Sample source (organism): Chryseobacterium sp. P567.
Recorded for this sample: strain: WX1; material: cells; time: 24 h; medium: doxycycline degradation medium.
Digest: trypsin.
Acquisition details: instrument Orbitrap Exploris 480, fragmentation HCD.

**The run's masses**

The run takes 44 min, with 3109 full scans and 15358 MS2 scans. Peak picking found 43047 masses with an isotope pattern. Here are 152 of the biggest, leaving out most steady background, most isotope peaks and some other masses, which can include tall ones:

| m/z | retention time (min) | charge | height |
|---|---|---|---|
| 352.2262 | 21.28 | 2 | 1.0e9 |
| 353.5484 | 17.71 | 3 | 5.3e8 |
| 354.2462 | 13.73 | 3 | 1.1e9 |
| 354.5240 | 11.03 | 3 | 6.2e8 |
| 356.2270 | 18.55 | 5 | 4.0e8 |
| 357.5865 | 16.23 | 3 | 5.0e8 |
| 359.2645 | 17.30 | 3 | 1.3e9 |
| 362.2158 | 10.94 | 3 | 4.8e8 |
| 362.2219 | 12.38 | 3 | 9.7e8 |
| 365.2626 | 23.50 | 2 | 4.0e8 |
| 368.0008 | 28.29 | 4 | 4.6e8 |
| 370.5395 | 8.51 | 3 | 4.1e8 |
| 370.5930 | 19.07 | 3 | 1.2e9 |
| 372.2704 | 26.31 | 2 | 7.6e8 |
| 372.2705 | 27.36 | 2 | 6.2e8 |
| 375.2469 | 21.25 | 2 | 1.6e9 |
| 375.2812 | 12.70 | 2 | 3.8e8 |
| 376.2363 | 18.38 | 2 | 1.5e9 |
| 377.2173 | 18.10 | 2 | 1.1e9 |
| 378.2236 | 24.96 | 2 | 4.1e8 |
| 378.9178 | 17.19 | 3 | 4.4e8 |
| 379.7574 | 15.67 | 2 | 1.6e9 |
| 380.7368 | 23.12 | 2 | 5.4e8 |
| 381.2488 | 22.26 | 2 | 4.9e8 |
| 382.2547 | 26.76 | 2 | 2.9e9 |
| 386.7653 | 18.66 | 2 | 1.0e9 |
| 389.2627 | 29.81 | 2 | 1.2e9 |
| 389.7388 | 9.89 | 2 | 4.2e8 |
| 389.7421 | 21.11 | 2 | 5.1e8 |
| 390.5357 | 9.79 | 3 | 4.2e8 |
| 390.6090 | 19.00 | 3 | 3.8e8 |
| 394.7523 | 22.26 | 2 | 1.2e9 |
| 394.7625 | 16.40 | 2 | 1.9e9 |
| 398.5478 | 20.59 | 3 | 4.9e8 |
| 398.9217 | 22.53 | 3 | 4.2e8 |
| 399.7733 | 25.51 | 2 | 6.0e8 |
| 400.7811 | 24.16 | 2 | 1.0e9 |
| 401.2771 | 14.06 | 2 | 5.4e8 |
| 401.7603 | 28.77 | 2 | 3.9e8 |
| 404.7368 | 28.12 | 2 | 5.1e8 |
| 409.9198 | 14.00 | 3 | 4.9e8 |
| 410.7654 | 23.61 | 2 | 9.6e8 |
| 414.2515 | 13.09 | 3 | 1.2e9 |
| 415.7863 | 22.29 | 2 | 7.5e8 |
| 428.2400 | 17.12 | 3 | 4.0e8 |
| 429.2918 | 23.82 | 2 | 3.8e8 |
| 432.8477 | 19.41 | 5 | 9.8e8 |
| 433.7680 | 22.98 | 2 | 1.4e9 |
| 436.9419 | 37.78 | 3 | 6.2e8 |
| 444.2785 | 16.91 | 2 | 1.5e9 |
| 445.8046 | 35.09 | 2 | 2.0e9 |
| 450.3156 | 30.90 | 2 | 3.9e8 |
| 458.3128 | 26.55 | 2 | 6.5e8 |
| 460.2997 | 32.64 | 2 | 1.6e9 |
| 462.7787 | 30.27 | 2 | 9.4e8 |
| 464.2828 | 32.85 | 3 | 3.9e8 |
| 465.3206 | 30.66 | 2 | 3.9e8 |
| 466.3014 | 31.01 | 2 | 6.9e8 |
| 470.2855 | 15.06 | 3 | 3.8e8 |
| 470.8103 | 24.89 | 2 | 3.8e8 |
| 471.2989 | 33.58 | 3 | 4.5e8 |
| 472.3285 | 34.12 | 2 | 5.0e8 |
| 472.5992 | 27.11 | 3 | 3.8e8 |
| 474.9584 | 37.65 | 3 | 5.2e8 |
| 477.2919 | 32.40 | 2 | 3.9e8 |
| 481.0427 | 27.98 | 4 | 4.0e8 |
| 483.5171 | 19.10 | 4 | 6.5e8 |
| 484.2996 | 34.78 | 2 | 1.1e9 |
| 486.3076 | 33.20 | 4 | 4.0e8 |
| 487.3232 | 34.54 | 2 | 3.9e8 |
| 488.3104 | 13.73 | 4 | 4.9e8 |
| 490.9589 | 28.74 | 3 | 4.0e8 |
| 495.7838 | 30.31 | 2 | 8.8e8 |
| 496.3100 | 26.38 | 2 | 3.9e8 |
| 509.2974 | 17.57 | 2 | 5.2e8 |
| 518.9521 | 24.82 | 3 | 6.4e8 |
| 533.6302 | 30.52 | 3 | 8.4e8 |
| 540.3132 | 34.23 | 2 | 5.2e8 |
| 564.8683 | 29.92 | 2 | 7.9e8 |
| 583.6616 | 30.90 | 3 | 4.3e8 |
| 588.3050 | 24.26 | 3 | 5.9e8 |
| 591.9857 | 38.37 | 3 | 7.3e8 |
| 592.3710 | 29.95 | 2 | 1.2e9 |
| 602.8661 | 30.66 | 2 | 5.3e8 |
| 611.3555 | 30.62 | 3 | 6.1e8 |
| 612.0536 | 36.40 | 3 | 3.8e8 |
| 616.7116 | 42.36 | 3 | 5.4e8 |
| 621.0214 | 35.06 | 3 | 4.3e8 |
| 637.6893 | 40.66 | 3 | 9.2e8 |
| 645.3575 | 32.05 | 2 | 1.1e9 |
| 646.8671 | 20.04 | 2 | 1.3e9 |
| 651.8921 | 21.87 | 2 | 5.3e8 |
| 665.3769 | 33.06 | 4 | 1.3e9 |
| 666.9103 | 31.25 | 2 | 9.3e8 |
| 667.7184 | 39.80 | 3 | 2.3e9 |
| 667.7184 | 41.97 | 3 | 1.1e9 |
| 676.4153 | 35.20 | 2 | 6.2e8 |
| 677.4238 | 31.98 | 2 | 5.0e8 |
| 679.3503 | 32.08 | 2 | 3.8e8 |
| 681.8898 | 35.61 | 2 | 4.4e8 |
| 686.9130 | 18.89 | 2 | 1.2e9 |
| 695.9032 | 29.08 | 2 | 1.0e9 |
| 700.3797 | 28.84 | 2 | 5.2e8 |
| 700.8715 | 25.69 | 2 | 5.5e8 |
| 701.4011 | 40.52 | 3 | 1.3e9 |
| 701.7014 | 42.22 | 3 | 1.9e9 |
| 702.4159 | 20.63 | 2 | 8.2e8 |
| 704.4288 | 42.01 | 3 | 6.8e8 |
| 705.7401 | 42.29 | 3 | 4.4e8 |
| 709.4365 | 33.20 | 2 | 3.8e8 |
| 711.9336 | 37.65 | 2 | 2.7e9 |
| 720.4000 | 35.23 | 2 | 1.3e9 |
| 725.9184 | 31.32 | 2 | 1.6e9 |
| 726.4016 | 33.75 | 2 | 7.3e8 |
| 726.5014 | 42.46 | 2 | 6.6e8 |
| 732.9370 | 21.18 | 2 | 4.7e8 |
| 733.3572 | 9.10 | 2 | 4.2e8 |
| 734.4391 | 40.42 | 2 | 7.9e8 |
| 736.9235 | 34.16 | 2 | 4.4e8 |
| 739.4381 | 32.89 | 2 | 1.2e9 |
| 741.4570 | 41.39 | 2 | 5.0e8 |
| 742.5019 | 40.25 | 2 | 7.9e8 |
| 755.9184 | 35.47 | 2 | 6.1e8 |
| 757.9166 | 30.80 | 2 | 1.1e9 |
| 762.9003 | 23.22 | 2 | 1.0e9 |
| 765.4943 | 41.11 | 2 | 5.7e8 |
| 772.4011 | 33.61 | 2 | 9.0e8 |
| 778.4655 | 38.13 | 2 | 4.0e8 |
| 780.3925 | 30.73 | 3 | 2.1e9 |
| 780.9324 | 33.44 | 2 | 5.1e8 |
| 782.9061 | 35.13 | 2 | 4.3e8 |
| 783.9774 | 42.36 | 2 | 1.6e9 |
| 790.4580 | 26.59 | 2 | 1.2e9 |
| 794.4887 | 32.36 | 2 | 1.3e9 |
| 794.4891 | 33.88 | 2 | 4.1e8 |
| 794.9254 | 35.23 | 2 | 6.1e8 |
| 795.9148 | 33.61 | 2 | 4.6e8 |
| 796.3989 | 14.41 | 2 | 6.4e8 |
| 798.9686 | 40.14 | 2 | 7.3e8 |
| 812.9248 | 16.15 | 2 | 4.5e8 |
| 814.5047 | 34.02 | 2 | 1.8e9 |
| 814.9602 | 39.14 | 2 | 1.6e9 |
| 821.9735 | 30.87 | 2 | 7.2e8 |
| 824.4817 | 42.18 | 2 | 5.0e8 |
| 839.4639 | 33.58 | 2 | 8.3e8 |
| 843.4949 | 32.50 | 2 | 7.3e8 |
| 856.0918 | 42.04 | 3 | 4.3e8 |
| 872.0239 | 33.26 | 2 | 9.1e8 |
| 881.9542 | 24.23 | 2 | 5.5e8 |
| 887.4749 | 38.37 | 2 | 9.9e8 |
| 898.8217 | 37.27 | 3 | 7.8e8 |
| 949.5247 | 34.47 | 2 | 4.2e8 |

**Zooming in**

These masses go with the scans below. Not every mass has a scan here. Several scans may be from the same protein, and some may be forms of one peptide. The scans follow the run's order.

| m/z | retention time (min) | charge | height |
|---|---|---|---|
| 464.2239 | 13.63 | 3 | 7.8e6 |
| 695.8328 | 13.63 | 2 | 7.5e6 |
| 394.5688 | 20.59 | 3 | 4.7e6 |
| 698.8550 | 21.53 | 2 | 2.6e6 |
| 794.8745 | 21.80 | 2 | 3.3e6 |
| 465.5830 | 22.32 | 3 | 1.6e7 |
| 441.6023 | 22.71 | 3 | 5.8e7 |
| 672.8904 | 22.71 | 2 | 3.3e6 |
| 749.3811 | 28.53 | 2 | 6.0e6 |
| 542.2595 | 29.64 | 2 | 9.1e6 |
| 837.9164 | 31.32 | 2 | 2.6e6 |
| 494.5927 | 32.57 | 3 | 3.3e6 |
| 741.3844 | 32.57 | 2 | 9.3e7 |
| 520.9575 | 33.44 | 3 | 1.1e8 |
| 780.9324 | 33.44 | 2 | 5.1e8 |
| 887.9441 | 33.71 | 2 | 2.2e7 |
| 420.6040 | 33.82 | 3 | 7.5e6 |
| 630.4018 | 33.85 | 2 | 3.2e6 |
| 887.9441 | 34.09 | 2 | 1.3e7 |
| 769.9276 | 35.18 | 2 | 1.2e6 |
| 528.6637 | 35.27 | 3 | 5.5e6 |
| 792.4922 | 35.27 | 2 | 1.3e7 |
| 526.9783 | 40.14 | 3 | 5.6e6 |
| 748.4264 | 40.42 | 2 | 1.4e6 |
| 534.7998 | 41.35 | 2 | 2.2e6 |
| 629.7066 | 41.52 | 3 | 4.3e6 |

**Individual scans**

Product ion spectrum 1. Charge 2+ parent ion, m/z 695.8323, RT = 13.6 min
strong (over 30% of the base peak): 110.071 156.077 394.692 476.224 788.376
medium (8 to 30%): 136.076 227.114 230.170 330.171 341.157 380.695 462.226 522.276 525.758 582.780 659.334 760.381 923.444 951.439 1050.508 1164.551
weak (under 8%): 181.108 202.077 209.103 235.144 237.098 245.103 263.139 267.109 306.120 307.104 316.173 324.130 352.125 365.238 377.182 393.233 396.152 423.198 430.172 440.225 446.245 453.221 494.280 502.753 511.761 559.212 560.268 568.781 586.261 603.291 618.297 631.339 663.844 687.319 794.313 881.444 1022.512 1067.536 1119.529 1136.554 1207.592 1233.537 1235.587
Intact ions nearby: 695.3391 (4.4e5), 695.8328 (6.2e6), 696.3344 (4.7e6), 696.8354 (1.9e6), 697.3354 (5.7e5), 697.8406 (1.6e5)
Peptide: [+229.1629]-YEHEYVNAH (prob. 0.99)
Explained peaks: 110.071 is immonium H | 136.076 is immonium Y | 156.077 is y1 | 209.103 is y2-H2O | 227.114 is y2 | 230.170 is cleaved tag | 235.144 is YV-CO internal | 263.139 is YV internal | 267.109 is EH internal | 324.130 is y3-NH3 | 341.157 is y3 | 365.238 is a1 | 377.182 is YVN internal | 393.233 is b1 | 394.692 is b4^2 | 396.152 is EHE internal | 423.198 is y4-NH3 | 430.172 is HEY internal | 440.225 is y4 | 476.224 is b5^2 | 494.280 is a2 | 522.276 is b2 | 525.758 is b6^2 | 559.212 is EHEY internal | 582.780 is b7^2 | 586.261 is y5-NH3 | 603.291 is y5 | 618.297 is b8^2 | 631.339 is a3 | 659.334 is b3 | 687.319 is prec-NH3^2 | 760.381 is a4 | 788.376 is b4 | 923.444 is a5 | 951.439 is b5 | 1022.512 is a6 | 1050.508 is b6 | 1136.554 is a7 | 1164.551 is b7 | 1207.592 is a8 | 1235.587 is b8

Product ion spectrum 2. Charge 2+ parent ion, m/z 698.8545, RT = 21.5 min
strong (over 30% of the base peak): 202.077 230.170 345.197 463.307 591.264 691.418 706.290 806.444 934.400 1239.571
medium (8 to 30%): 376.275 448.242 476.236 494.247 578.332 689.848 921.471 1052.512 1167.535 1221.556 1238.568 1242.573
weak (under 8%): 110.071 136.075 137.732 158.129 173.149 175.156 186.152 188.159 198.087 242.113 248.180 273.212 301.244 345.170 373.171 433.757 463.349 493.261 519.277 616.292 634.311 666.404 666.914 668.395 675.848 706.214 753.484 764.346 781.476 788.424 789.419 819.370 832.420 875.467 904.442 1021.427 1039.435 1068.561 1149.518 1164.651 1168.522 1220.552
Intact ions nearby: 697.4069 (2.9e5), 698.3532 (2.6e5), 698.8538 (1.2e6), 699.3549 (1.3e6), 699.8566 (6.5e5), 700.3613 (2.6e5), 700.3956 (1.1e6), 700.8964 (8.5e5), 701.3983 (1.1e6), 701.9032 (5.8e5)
Peptide: [+229.1629]-DMN[+0.9840]DLDSK[+229.1629] (prob. 0.99)
Explained peaks: 230.170 is cleaved tag | 345.197 is b1 | 376.275 is y1 | 448.242 is a2 | 463.307 is y2 | 476.236 is b2 | 578.332 is y3 | 591.264 is b3 | 689.848 is prec-H2O^2 | 691.418 is y4 | 706.290 is b4 | 789.419 is y5-NH3 | 806.444 is y5 | 819.370 is b5 | 904.442 is y6-NH3 | 921.471 is y6 | 934.400 is b6 | 1021.427 is b7 | 1052.512 is y7

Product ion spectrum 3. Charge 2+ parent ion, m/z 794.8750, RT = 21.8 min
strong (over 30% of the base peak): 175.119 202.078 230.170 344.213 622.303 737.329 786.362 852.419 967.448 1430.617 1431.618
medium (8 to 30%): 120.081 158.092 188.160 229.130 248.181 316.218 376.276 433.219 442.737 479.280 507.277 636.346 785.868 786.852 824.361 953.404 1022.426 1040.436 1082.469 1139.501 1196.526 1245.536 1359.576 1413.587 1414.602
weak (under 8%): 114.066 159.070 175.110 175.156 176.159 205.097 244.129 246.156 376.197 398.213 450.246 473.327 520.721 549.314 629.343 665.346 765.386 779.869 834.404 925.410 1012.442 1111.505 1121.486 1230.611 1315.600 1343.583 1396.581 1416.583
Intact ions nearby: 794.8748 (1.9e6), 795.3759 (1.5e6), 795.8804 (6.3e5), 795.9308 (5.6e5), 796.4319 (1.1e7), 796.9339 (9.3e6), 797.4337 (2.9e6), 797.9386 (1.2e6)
Peptide: [+229.1629]-NYDN[+0.9840]SESVGFAR (prob. 0.99)
Explained peaks: 120.081 is immonium F | 158.092 is y1-NH3 | 175.119 is y1 | 205.097 is GF internal | 229.130 is y2-NH3 | 230.170 is cleaved tag | 244.129 is SVG internal | 246.156 is y2 | 316.218 is a1 | 344.213 is b1 | 376.197 is y3-NH3 | 433.219 is y4-NH3 | 450.246 is y4 | 479.280 is a2 | 507.277 is b2 | 549.314 is y5 | 622.303 is b3 | 636.346 is y6 | 737.329 is b4 | 765.386 is y7 | 785.868 is prec-H2O^2 | 786.362 is prec-NH3^2 | 824.361 is b5 | 834.404 is y8-H2O | 852.419 is y8 | 925.410 is a6 | 953.404 is b6 | 967.448 is y9 | 1012.442 is a7 | 1022.426 is b7-H2O | 1040.436 is b7 | 1082.469 is y10 | 1111.505 is a8 | 1121.486 is b8-H2O | 1139.501 is b8 | 1196.526 is b9 | 1245.536 is y11 | 1315.600 is a10 | 1343.583 is b10

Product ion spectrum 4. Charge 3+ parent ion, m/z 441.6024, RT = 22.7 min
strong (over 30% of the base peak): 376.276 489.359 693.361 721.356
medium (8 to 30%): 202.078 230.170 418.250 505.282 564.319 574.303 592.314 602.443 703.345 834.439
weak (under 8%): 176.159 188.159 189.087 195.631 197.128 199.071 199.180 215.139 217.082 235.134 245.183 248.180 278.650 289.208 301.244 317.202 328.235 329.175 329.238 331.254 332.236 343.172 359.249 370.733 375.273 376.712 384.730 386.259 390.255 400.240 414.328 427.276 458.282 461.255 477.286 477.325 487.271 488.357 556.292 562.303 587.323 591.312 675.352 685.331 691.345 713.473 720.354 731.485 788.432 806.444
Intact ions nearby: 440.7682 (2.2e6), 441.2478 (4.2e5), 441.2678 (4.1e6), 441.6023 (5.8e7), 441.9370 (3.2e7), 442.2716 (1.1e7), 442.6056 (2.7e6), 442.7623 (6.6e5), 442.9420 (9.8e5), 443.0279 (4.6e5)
Peptide: [+229.1629]-STSSEILK[+229.1629] (prob. 0.99)
Explained peaks: 189.087 is TS internal | 199.071 is SE-H2O internal | 217.082 is SE internal | 230.170 is cleaved tag | 245.183 is y2^2 | 289.208 is a1 | 317.202 is b1 | 359.249 is y1-NH3 | 376.276 is y1 | 390.255 is a2 | 400.240 is b2-H2O | 418.250 is b2 | 477.286 is a3 | 487.271 is b3-H2O | 489.359 is y2 | 505.282 is b3 | 564.319 is a4 | 574.303 is b4-H2O | 592.314 is b4 | 602.443 is y3 | 693.361 is a5 | 703.345 is b5-H2O | 713.473 is y4-H2O | 721.356 is b5 | 731.485 is y4 | 806.444 is a6 | 834.439 is b6

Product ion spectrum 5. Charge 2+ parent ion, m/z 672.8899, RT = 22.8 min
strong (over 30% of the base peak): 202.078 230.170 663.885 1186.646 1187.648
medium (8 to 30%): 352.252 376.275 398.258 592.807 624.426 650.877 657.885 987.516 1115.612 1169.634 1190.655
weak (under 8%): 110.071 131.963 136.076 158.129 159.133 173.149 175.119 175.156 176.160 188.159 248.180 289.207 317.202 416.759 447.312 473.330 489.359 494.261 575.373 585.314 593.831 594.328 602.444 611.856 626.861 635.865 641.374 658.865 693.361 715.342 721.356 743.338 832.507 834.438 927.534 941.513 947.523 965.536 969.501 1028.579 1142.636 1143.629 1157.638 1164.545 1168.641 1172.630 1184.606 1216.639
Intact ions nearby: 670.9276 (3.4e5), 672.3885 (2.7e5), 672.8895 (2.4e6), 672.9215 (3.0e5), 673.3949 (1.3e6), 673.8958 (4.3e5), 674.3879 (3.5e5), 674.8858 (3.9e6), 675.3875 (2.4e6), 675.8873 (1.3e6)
Peptide: [+229.1629]-STSSEILK[+229.1629] + a sodium ion in place of a proton (+21.982 Da) (site open) (prob. 0.40)
Explained peaks: 230.170 is cleaved tag | 289.207 is a1 | 317.202 is b1 | 376.275 is y1 | 489.359 is y2 | 602.444 is y3 | 663.885 is prec-H2O^2 | 715.342 is a5 | 743.338 is b5 | 927.534 is y6 | 941.513 is a7 | 969.501 is b7 | 1028.579 is y7

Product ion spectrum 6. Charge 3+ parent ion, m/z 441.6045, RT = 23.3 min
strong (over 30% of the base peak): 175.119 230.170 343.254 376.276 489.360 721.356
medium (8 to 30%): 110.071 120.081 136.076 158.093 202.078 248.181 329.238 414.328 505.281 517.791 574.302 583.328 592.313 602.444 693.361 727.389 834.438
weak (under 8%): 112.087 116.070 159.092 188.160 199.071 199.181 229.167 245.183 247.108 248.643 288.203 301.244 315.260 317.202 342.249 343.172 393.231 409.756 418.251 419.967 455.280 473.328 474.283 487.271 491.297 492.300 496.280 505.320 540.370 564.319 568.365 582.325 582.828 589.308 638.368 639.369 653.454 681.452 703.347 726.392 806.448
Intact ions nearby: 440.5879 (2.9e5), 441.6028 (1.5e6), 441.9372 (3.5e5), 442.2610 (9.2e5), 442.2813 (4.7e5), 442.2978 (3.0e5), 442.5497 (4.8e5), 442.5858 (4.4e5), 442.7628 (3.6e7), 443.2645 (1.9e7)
The same precursor as scan 4. Shared peaks include that scan's b3, b4, b5, b6, y1, y2, y2^2 and y3.
Peptide: [+229.1629]-STSSEILK[+229.1629] (prob. 0.99)
Explained peaks: 230.170 is cleaved tag | 245.183 is y2^2 | 317.202 is b1 | 376.276 is y1 | 418.251 is b2 | 487.271 is b3-H2O | 489.360 is y2 | 505.281 is b3 | 564.319 is a4 | 574.302 is b4-H2O | 592.313 is b4 | 602.444 is y3 | 693.361 is a5 | 703.347 is b5-H2O | 721.356 is b5 | 806.448 is a6 | 834.438 is b6

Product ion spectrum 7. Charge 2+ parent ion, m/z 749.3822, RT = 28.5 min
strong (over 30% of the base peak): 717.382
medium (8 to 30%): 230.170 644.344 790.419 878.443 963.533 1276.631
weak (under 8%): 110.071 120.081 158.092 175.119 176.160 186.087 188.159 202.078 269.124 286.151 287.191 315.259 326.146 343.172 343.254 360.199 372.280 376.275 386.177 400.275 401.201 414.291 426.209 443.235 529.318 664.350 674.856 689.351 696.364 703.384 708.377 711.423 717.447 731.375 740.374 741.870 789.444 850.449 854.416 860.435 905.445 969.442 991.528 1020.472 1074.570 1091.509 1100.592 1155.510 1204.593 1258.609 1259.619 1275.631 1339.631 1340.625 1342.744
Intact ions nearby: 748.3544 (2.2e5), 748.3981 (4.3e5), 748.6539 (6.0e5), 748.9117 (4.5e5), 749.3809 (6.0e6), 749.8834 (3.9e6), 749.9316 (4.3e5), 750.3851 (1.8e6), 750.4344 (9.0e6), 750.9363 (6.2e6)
Peptide: [+229.1629]-LADDSFIM[+15.9949]GQR (prob. 0.99)
Explained peaks: 120.081 is immonium F | 158.092 is y1-NH3 | 175.119 is y1 | 230.170 is cleaved tag | 286.151 is y2-NH3 | 315.259 is a1 | 343.172 is y3-NH3 | 343.254 is b1 | 360.199 is y3 | 414.291 is b2 | 443.235 is y4-CH4SO | 529.318 is b3 | 644.344 is b4 | 703.384 is a5 | 717.382 is prec-CH4SO^2 | 731.375 is b5 | 740.374 is prec-H2O^2 | 790.419 is y7-CH4SO | 850.449 is a6 | 854.416 is y7 | 860.435 is b6-H2O | 878.443 is b6 | 905.445 is y8-CH4SO | 963.533 is a7 | 969.442 is y8 | 991.528 is b7 | 1020.472 is y9-CH4SO | 1074.570 is b8-CH4SO | 1091.509 is y10-CH4SO | 1155.510 is y10

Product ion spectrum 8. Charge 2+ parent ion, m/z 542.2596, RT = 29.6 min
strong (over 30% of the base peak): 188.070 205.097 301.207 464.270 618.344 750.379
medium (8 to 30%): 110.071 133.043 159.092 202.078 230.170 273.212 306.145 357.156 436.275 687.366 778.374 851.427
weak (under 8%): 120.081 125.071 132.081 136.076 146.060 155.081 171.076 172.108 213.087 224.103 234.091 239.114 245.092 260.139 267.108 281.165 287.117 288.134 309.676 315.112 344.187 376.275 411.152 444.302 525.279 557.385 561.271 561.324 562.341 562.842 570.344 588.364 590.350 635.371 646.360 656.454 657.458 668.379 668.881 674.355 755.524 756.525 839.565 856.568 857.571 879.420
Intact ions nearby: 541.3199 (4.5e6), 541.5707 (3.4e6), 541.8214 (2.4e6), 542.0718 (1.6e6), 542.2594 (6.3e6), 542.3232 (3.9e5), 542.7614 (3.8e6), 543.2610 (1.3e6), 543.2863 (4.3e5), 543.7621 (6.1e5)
Peptide: [+229.1629]-AYPGC[+57.0215]TW (prob. 0.85)
Explained peaks: 133.043 is immonium C(cam) | 136.076 is immonium Y | 155.081 is PG internal | 159.092 is immonium W | 205.097 is y1 | 230.170 is cleaved tag | 273.212 is a1 | 288.134 is y2-H2O | 301.207 is b1 | 306.145 is y2 | 315.112 is PGC[+57.0215] internal | 436.275 is a2 | 464.270 is b2 | 561.324 is b3 | 590.350 is a4 | 618.344 is b4 | 750.379 is a5 | 778.374 is b5 | 851.427 is a6 | 879.420 is b6

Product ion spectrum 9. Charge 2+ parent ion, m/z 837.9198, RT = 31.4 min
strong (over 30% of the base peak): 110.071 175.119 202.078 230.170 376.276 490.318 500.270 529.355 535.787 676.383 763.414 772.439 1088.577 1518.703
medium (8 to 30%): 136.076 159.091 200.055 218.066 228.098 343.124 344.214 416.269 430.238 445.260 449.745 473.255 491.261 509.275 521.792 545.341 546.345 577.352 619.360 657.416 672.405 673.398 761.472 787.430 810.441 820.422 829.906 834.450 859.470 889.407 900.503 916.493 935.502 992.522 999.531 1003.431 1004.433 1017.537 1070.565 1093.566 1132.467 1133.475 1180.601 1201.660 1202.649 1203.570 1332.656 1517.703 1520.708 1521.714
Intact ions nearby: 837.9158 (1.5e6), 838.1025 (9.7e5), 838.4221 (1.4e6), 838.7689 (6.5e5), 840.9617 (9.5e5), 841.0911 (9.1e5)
Peptide: [+229.1629]-NEWNDDELAAIR (prob. 0.75)
Explained peaks: 159.091 is immonium W | 175.119 is y1 | 230.170 is cleaved tag | 344.214 is b1 | 445.260 is a2 | 473.255 is b2 | 672.405 is y6 | 787.430 is y7 | 1003.431 is b6 | 1132.467 is b7 | 1133.475 is b7 13C

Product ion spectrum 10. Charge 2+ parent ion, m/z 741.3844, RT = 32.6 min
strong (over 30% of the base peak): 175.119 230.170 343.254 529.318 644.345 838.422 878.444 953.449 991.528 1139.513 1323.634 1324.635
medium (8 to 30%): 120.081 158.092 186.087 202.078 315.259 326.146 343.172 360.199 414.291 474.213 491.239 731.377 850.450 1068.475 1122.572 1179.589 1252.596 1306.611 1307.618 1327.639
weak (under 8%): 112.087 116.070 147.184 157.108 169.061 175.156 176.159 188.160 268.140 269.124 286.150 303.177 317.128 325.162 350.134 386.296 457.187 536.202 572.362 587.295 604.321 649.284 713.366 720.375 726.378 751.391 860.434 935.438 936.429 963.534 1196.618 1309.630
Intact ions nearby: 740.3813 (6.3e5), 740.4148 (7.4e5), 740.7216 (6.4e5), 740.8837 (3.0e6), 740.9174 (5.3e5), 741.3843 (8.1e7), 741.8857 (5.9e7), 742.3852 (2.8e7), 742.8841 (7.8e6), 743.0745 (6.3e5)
Against scan 7, the neutral mass is about 16.00 Da lighter. Shared peaks include that scan's b2, b3, b4, b5, b6, b7, y1 and y3. Moved by the same mass: that scan's y7 to 838.422, y8 to 953.449, y10 to 1139.513.
Peptide: [+229.1629]-LADDSFIMGQR (prob. 0.99)
Explained peaks: 112.087 is immonium R-NH3 | 120.081 is immonium F | 157.108 is y1-H2O | 158.092 is y1-NH3 | 175.119 is y1 | 186.087 is GQ internal | 230.170 is cleaved tag | 286.150 is y2-NH3 | 303.177 is y2 | 315.259 is a1 | 317.128 is MGQ internal | 343.172 is y3-NH3 | 343.254 is b1 | 350.134 is DSF internal | 360.199 is y3 | 386.296 is a2 | 414.291 is b2 | 474.213 is y4-NH3 | 491.239 is y4 | 529.318 is b3 | 587.295 is y5-NH3 | 604.321 is y5 | 644.345 is b4 | 713.366 is b5-H2O | 731.377 is b5 | 751.391 is y6 | 838.422 is y7 | 850.450 is a6 | 860.434 is b6-H2O | 878.444 is b6 | 935.438 is y8-H2O | 936.429 is y8-NH3 | 953.449 is y8 | 963.534 is a7 | 991.528 is b7 | 1068.475 is y9 | 1122.572 is b8 | 1139.513 is y10 | 1179.589 is b9

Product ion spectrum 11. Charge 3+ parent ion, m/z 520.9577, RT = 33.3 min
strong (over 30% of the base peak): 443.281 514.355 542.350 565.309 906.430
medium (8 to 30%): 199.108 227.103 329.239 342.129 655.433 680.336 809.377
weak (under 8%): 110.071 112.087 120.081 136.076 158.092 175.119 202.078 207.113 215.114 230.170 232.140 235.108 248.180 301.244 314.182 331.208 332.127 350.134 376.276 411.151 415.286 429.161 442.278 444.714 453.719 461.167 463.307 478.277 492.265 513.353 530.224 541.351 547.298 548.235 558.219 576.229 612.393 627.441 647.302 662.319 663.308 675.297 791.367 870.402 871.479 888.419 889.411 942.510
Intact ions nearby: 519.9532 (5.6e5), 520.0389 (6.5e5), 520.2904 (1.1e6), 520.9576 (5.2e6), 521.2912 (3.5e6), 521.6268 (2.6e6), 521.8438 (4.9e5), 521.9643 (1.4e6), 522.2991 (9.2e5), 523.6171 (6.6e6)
Peptide: [+229.1629]-VNVLPEDSFVGR (prob. 0.99)
Explained peaks: 112.087 is immonium R-NH3 | 120.081 is immonium F | 158.092 is y1-NH3 | 175.119 is y1 | 199.108 is PE-CO internal | 207.113 is SF-CO internal | 215.114 is y2-NH3 | 227.103 is PE internal | 230.170 is cleaved tag | 232.140 is y2 | 235.108 is SF internal | 301.244 is a1 | 314.182 is y3-NH3 | 329.239 is b1 | 331.208 is y3 | 342.129 is PED internal | 350.134 is DSF internal | 415.286 is a2 | 429.161 is PEDS internal | 443.281 is b2 | 444.714 is y8-H2O^2 | 453.719 is y8^2 | 478.277 is y4 | 514.355 is a3 | 542.350 is b3 | 547.298 is y5-H2O | 565.309 is y5 | 576.229 is PEDSF internal | 627.441 is a4 | 655.433 is b4 | 662.319 is y6-H2O | 663.308 is y6-NH3 | 675.297 is PEDSFV internal | 680.336 is y6 | 791.367 is y7-H2O | 809.377 is y7 | 888.419 is y8-H2O | 889.411 is y8-NH3 | 906.430 is y8

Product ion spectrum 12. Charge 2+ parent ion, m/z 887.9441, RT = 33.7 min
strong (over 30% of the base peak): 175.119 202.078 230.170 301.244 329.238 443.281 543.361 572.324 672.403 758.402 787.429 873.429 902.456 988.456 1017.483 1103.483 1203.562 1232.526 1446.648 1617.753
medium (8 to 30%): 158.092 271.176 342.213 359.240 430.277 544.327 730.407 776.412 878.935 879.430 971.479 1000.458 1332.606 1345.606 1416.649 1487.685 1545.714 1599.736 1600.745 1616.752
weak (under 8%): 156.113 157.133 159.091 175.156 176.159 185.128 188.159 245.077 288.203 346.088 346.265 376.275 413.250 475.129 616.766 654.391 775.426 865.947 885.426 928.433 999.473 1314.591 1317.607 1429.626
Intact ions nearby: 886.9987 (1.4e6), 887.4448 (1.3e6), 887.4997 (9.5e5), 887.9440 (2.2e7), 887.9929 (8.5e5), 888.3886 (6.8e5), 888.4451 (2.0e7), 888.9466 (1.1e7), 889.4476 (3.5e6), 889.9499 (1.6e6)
Peptide: [+229.1629]-VNEWN[+0.9840]DDELAAIR (prob. 0.99)
Explained peaks: 157.133 is LA-CO internal | 158.092 is y1-NH3 | 159.091 is immonium W | 175.119 is y1 | 185.128 is LA internal | 230.170 is cleaved tag | 245.077 is DE internal | 271.176 is y2-NH3 | 288.203 is y2 | 301.244 is a1 | 329.238 is b1 | 342.213 is y3-NH3 | 346.088 is N[+0.9840]DD internal | 359.240 is y3 | 413.250 is y4-NH3 | 430.277 is y4 | 443.281 is b2 | 475.129 is N[+0.9840]DDE internal | 543.361 is y5 | 544.327 is a3 | 572.324 is b3 | 654.391 is y6-H2O | 672.403 is y6 | 730.407 is a4 | 758.402 is b4 | 787.429 is y7 | 873.429 is b5 | 878.935 is prec-H2O^2 | 879.430 is prec-NH3^2 | 885.426 is y8-NH3 | 902.456 is y8 | 988.456 is b6 | 999.473 is y9-H2O | 1000.458 is y9-NH3 | 1017.483 is y9 | 1103.483 is b7 | 1203.562 is y10 | 1232.526 is b8 | 1314.591 is y11-H2O | 1317.607 is a9 | 1332.606 is y11 | 1345.606 is b9 | 1416.649 is b10 | 1429.626 is y12-NH3 | 1446.648 is y12 | 1487.685 is b11

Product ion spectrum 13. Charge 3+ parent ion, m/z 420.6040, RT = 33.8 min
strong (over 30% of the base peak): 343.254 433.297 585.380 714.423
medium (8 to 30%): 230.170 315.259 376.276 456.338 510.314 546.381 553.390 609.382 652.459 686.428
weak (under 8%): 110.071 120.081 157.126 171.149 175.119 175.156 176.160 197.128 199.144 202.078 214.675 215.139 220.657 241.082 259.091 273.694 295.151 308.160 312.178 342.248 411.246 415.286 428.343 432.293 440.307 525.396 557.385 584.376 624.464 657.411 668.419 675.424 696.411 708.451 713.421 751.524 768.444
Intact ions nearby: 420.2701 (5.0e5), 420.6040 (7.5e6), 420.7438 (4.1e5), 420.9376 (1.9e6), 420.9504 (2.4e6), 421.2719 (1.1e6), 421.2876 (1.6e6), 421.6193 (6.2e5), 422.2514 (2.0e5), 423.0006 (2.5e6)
Peptide: [+229.1629]-IIEELGK[+229.1629] (prob. 0.90); else [+229.1629]-LLEELGK[+229.1629] (prob. 0.10)
Explained peaks (first sequence): 230.170 is cleaved tag | 241.082 is EE-H2O internal | 259.091 is EE internal | 273.694 is y3^2 | 315.259 is a1 | 343.254 is b1 | 376.276 is y1 | 415.286 is y2-H2O | 428.343 is a2 | 433.297 is y2 | 456.338 is b2 | 546.381 is y3 | 557.385 is a3 | 585.380 is b3 | 657.411 is y4-H2O | 675.424 is y4 | 686.428 is a4 | 696.411 is b4-H2O | 714.423 is b4

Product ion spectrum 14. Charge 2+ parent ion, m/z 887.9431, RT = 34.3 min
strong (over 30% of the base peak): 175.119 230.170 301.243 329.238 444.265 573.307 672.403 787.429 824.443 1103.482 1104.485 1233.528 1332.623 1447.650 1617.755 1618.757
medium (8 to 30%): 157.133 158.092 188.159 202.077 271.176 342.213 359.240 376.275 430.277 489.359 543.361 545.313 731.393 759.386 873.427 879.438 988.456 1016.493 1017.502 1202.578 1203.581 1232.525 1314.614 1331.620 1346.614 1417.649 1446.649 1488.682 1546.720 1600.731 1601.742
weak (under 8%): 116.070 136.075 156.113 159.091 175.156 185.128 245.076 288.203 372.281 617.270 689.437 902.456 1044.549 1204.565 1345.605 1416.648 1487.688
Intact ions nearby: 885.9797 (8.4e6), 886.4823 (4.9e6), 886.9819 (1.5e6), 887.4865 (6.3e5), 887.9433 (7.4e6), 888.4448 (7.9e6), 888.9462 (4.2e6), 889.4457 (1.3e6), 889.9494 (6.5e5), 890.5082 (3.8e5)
Same precursor as scan 12. A modification may sit on another residue here, which would move the fragments between the two sites. Recurring here: that scan's y2, y3, y4, y5, y6, y7, y8 and y12.
Peptide: [+229.1629]-VN[+0.9840]EWNDDELAAIR (prob. 0.99)
Explained peaks: 157.133 is LA-CO internal | 158.092 is y1-NH3 | 159.091 is immonium W | 175.119 is y1 | 185.128 is LA internal | 230.170 is cleaved tag | 245.076 is N[+0.9840]E internal | 271.176 is y2-NH3 | 288.203 is y2 | 301.243 is a1 | 329.238 is b1 | 342.213 is y3-NH3 | 359.240 is y3 | 430.277 is y4 | 444.265 is b2 | 543.361 is y5 | 545.313 is a3 | 573.307 is b3 | 672.403 is y6 | 731.393 is a4 | 759.386 is b4 | 787.429 is y7 | 873.427 is b5 | 879.438 is prec-NH3^2 | 902.456 is y8 | 988.456 is b6 | 1016.493 is y9 | 1103.482 is b7 | 1104.485 is b7 13C | 1202.578 is y10 | 1232.525 is b8 | 1233.528 is b8 13C | 1331.620 is y11 | 1345.605 is b9 | 1416.648 is b10 | 1446.649 is y12 | 1487.688 is b11

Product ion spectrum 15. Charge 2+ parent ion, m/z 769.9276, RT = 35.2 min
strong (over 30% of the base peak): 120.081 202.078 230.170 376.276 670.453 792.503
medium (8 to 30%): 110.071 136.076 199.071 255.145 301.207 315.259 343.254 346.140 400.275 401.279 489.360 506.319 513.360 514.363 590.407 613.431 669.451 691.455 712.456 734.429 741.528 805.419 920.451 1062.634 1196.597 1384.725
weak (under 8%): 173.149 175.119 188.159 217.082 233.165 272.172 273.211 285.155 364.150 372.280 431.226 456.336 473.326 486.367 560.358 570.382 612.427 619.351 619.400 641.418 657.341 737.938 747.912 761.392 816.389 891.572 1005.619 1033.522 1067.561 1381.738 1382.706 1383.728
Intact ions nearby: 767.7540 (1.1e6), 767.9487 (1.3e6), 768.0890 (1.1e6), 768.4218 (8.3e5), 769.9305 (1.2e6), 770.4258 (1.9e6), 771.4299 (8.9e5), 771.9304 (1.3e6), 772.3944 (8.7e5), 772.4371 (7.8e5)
Peptide: [+229.1629]-IYIN[+0.9840]GEFVTPR (prob. 0.99)
Explained peaks: 120.081 is immonium F | 136.076 is immonium Y | 175.119 is y1 | 230.170 is cleaved tag | 255.145 is y2-NH3 | 272.172 is y2 | 315.259 is a1 | 343.254 is b1 | 506.319 is b2 | 619.351 is y5 | 619.400 is b3 | 734.429 is b4 | 805.419 is y7 | 920.451 is y8 | 1033.522 is y9 | 1067.561 is b7 | 1196.597 is y10

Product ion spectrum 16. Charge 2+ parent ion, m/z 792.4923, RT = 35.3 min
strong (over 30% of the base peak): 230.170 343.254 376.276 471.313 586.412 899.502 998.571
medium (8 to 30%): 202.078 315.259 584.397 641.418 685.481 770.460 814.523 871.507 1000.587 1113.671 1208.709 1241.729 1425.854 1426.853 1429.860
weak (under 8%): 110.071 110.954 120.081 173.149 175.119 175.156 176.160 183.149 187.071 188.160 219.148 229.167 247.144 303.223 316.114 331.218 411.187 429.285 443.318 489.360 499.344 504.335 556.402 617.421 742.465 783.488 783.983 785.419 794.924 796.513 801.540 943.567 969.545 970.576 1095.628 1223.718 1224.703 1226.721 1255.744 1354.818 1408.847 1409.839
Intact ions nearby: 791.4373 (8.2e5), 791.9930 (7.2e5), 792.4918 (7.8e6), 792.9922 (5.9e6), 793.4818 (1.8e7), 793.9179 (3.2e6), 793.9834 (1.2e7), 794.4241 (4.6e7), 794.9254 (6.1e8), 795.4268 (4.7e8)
Peptide: [+229.1629]-IQLGQ[+0.9840]EVPIK[+229.1629] (prob. 0.99)
Explained peaks: 187.071 is GQ[+0.9840] internal | 230.170 is cleaved tag | 315.259 is a1 | 316.114 is GQ[+0.9840]E internal | 343.254 is b1 | 376.276 is y1 | 443.318 is a2 | 471.313 is b2 | 489.360 is y2 | 556.402 is a3 | 584.397 is b3 | 586.412 is y3 | 641.418 is b4 | 685.481 is y4 | 742.465 is a5 | 770.460 is b5 | 783.488 is prec-H2O^2 | 783.983 is prec-NH3^2 | 796.513 is y5-H2O | 814.523 is y5 | 871.507 is a6 | 899.502 is b6 | 943.567 is y6 | 970.576 is a7 | 998.571 is b7 | 1000.587 is y7 | 1095.628 is b8 | 1113.671 is y8 | 1208.709 is b9 | 1223.718 is y9-H2O | 1224.703 is y9-NH3 | 1241.729 is y9

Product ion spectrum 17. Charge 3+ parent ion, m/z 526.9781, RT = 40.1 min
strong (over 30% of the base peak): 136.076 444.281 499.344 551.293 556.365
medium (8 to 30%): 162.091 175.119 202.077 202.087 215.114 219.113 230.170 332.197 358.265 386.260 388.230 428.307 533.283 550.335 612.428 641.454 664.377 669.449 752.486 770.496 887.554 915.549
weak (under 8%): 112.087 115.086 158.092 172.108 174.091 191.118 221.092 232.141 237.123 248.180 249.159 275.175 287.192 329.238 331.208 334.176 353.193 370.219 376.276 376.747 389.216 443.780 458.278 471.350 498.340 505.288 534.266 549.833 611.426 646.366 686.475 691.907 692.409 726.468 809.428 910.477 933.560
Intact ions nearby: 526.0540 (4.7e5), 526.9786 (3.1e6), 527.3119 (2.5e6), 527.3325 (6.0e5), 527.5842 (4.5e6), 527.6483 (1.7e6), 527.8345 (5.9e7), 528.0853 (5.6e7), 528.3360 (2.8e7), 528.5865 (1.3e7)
Peptide: not identified

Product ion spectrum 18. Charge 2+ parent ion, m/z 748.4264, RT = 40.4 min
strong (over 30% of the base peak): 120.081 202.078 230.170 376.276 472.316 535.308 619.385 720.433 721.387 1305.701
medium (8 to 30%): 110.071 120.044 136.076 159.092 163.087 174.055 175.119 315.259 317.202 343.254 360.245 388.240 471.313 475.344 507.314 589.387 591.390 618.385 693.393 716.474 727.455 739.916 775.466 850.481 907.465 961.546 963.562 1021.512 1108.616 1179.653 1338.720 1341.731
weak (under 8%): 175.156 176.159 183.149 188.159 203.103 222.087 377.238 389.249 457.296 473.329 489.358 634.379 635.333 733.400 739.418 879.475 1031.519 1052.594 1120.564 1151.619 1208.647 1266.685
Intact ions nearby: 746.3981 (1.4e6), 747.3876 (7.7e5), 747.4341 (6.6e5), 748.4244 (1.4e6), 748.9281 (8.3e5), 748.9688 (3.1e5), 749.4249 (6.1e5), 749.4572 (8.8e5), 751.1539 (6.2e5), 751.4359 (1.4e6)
Peptide: [+229.1629]-SAFWWNVK[+229.1629] (prob. 0.99)
Explained peaks: 120.081 is immonium F | 159.092 is immonium W | 230.170 is cleaved tag | 317.202 is b1 | 360.245 is a2 | 376.276 is y1 | 388.240 is b2 | 475.344 is y2 | 507.314 is a3 | 535.308 is b3 | 589.387 is y3 | 693.393 is a4 | 721.387 is b4 | 739.418 is prec-H2O^2 | 739.916 is prec-NH3^2 | 775.466 is y4 | 879.475 is a5 | 907.465 is b5 | 961.546 is y5 | 1021.512 is b6 | 1108.616 is y6 | 1179.653 is y7

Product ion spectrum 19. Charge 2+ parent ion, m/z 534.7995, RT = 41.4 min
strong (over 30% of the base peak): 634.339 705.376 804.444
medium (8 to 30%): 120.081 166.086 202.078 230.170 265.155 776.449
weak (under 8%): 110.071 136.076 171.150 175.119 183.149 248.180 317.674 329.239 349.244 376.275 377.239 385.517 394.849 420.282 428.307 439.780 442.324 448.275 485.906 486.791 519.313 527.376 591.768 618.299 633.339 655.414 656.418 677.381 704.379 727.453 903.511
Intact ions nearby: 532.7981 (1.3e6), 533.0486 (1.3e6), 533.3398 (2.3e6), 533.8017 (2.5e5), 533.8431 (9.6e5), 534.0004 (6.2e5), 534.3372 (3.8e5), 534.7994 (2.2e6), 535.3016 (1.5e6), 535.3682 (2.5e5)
Peptide: [+229.1629]-FAADAVVF (prob. 0.99)
Explained peaks: 120.081 is immonium F | 166.086 is y1 | 230.170 is cleaved tag | 265.155 is y2 | 349.244 is a1 | 377.239 is b1 | 420.282 is a2 | 448.275 is b2 | 519.313 is b3 | 634.339 is b4 | 677.381 is a5 | 705.376 is b5 | 776.449 is a6 | 804.444 is b6 | 903.511 is b7

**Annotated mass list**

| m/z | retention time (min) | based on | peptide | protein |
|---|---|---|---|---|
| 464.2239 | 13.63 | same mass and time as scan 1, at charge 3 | [+229.1629]-YEHEYVNAH | Phenylacetate-CoA oxygenase (A0A0N0IUW0) |
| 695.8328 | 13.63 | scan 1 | [+229.1629]-YEHEYVNAH | Phenylacetate-CoA oxygenase (A0A0N0IUW0) |
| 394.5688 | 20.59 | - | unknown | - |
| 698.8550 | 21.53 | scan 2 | [+229.1629]-DMN[+0.9840]DLDSK[+229.1629] | DUF4294 domain-containing protein (A0A411DTA9) |
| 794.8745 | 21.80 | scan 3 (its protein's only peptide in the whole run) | [+229.1629]-NYDN[+0.9840]SESVGFAR | WG repeat-containing protein (A0A411DRH0) (rests on one peptide) |
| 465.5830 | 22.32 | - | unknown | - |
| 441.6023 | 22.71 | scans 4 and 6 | [+229.1629]-STSSEILK[+229.1629] | rpsM |
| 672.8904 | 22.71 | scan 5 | [+229.1629]-STSSEILK[+229.1629] + a sodium ion in place of a proton (+21.982 Da) (site open) (only a guess) | rpsM, if the peptide is right |
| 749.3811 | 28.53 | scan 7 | [+229.1629]-LADDSFIM[+15.9949]GQR | Phenylacetate-CoA oxygenase (A0A0N0IUW0) |
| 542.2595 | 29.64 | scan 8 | [+229.1629]-AYPGC[+57.0215]TW | Phenylacetate-CoA oxygenase (A0A0N0IUW0) |
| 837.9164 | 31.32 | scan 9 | [+229.1629]-NEWNDDELAAIR (uncertain) | rpsM, if the peptide is right |
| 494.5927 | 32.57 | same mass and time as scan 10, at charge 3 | [+229.1629]-LADDSFIMGQR | Phenylacetate-CoA oxygenase (A0A0N0IUW0) |
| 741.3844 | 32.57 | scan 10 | [+229.1629]-LADDSFIMGQR | Phenylacetate-CoA oxygenase (A0A0N0IUW0) |
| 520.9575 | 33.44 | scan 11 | [+229.1629]-VNVLPEDSFVGR | RND transporter (A0A0N0ZU28) |
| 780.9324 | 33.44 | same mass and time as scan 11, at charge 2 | [+229.1629]-VNVLPEDSFVGR | RND transporter (A0A0N0ZU28) |
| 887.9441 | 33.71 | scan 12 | [+229.1629]-VNEWN[+0.9840]DDELAAIR | rpsM |
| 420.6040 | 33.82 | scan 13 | [+229.1629]-IIEELGK[+229.1629] | Phosphate ABC transporter substrate-binding protein (A0A411DHZ2) |
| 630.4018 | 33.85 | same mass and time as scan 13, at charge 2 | [+229.1629]-IIEELGK[+229.1629] | Phosphate ABC transporter substrate-binding protein (A0A411DHZ2) |
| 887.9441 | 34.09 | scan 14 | [+229.1629]-VN[+0.9840]EWNDDELAAIR | rpsM |
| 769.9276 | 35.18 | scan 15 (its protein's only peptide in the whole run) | [+229.1629]-IYIN[+0.9840]GEFVTPR | Aldehyde dehydrogenase (A0A411DT88) (rests on one peptide) |
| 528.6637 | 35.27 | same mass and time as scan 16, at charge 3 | [+229.1629]-IQLGQ[+0.9840]EVPIK[+229.1629] | RND transporter (A0A0N0ZU28) |
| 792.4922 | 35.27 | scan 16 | [+229.1629]-IQLGQ[+0.9840]EVPIK[+229.1629] | RND transporter (A0A0N0ZU28) |
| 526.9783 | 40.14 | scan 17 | unknown | - |
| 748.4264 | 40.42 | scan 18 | [+229.1629]-SAFWWNVK[+229.1629] | DUF4294 domain-containing protein (A0A411DTA9) |
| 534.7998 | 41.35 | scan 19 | [+229.1629]-FAADAVVF | Phosphate ABC transporter substrate-binding protein (A0A411DHZ2) |
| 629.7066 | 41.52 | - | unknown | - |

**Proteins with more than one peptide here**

- Scans 1, 7, 8 and 10: 3 peptides of Phenylacetate-CoA oxygenase (AOB46_17305, A0A0N0IUW0, Chryseobacterium indologenes). These scans cover residues 11-21, 74-82 and 243-249 of its 249 residues.
- Scans 2 and 18: 2 peptides of DUF4294 domain-containing protein (EU348_21200, A0A411DTA9, Chryseobacterium indologenes). These scans cover residues 115-122 and 178-185 of its 234 residues.
- Scans 4, 6, 12 and 14: 2 peptides of Small ribosomal subunit protein uS13 (rpsM, A0A0N0IVD8, Chryseobacterium indologenes). These scans cover residues 28-35 and 45-57 of its 125 residues. Scans 5 and 9 may belong here too.
- Scans 11 and 16: 2 peptides of RND transporter (AOB46_13460, A0A0N0ZU28, Chryseobacterium indologenes). These scans cover residues 215-236 of its 353 residues.
- Scans 13 and 19: 2 peptides of Phosphate ABC transporter substrate-binding protein (EU348_01940, A0A411DHZ2, Chryseobacterium indologenes). These scans cover residues 111-118 and 180-186 of its 290 residues.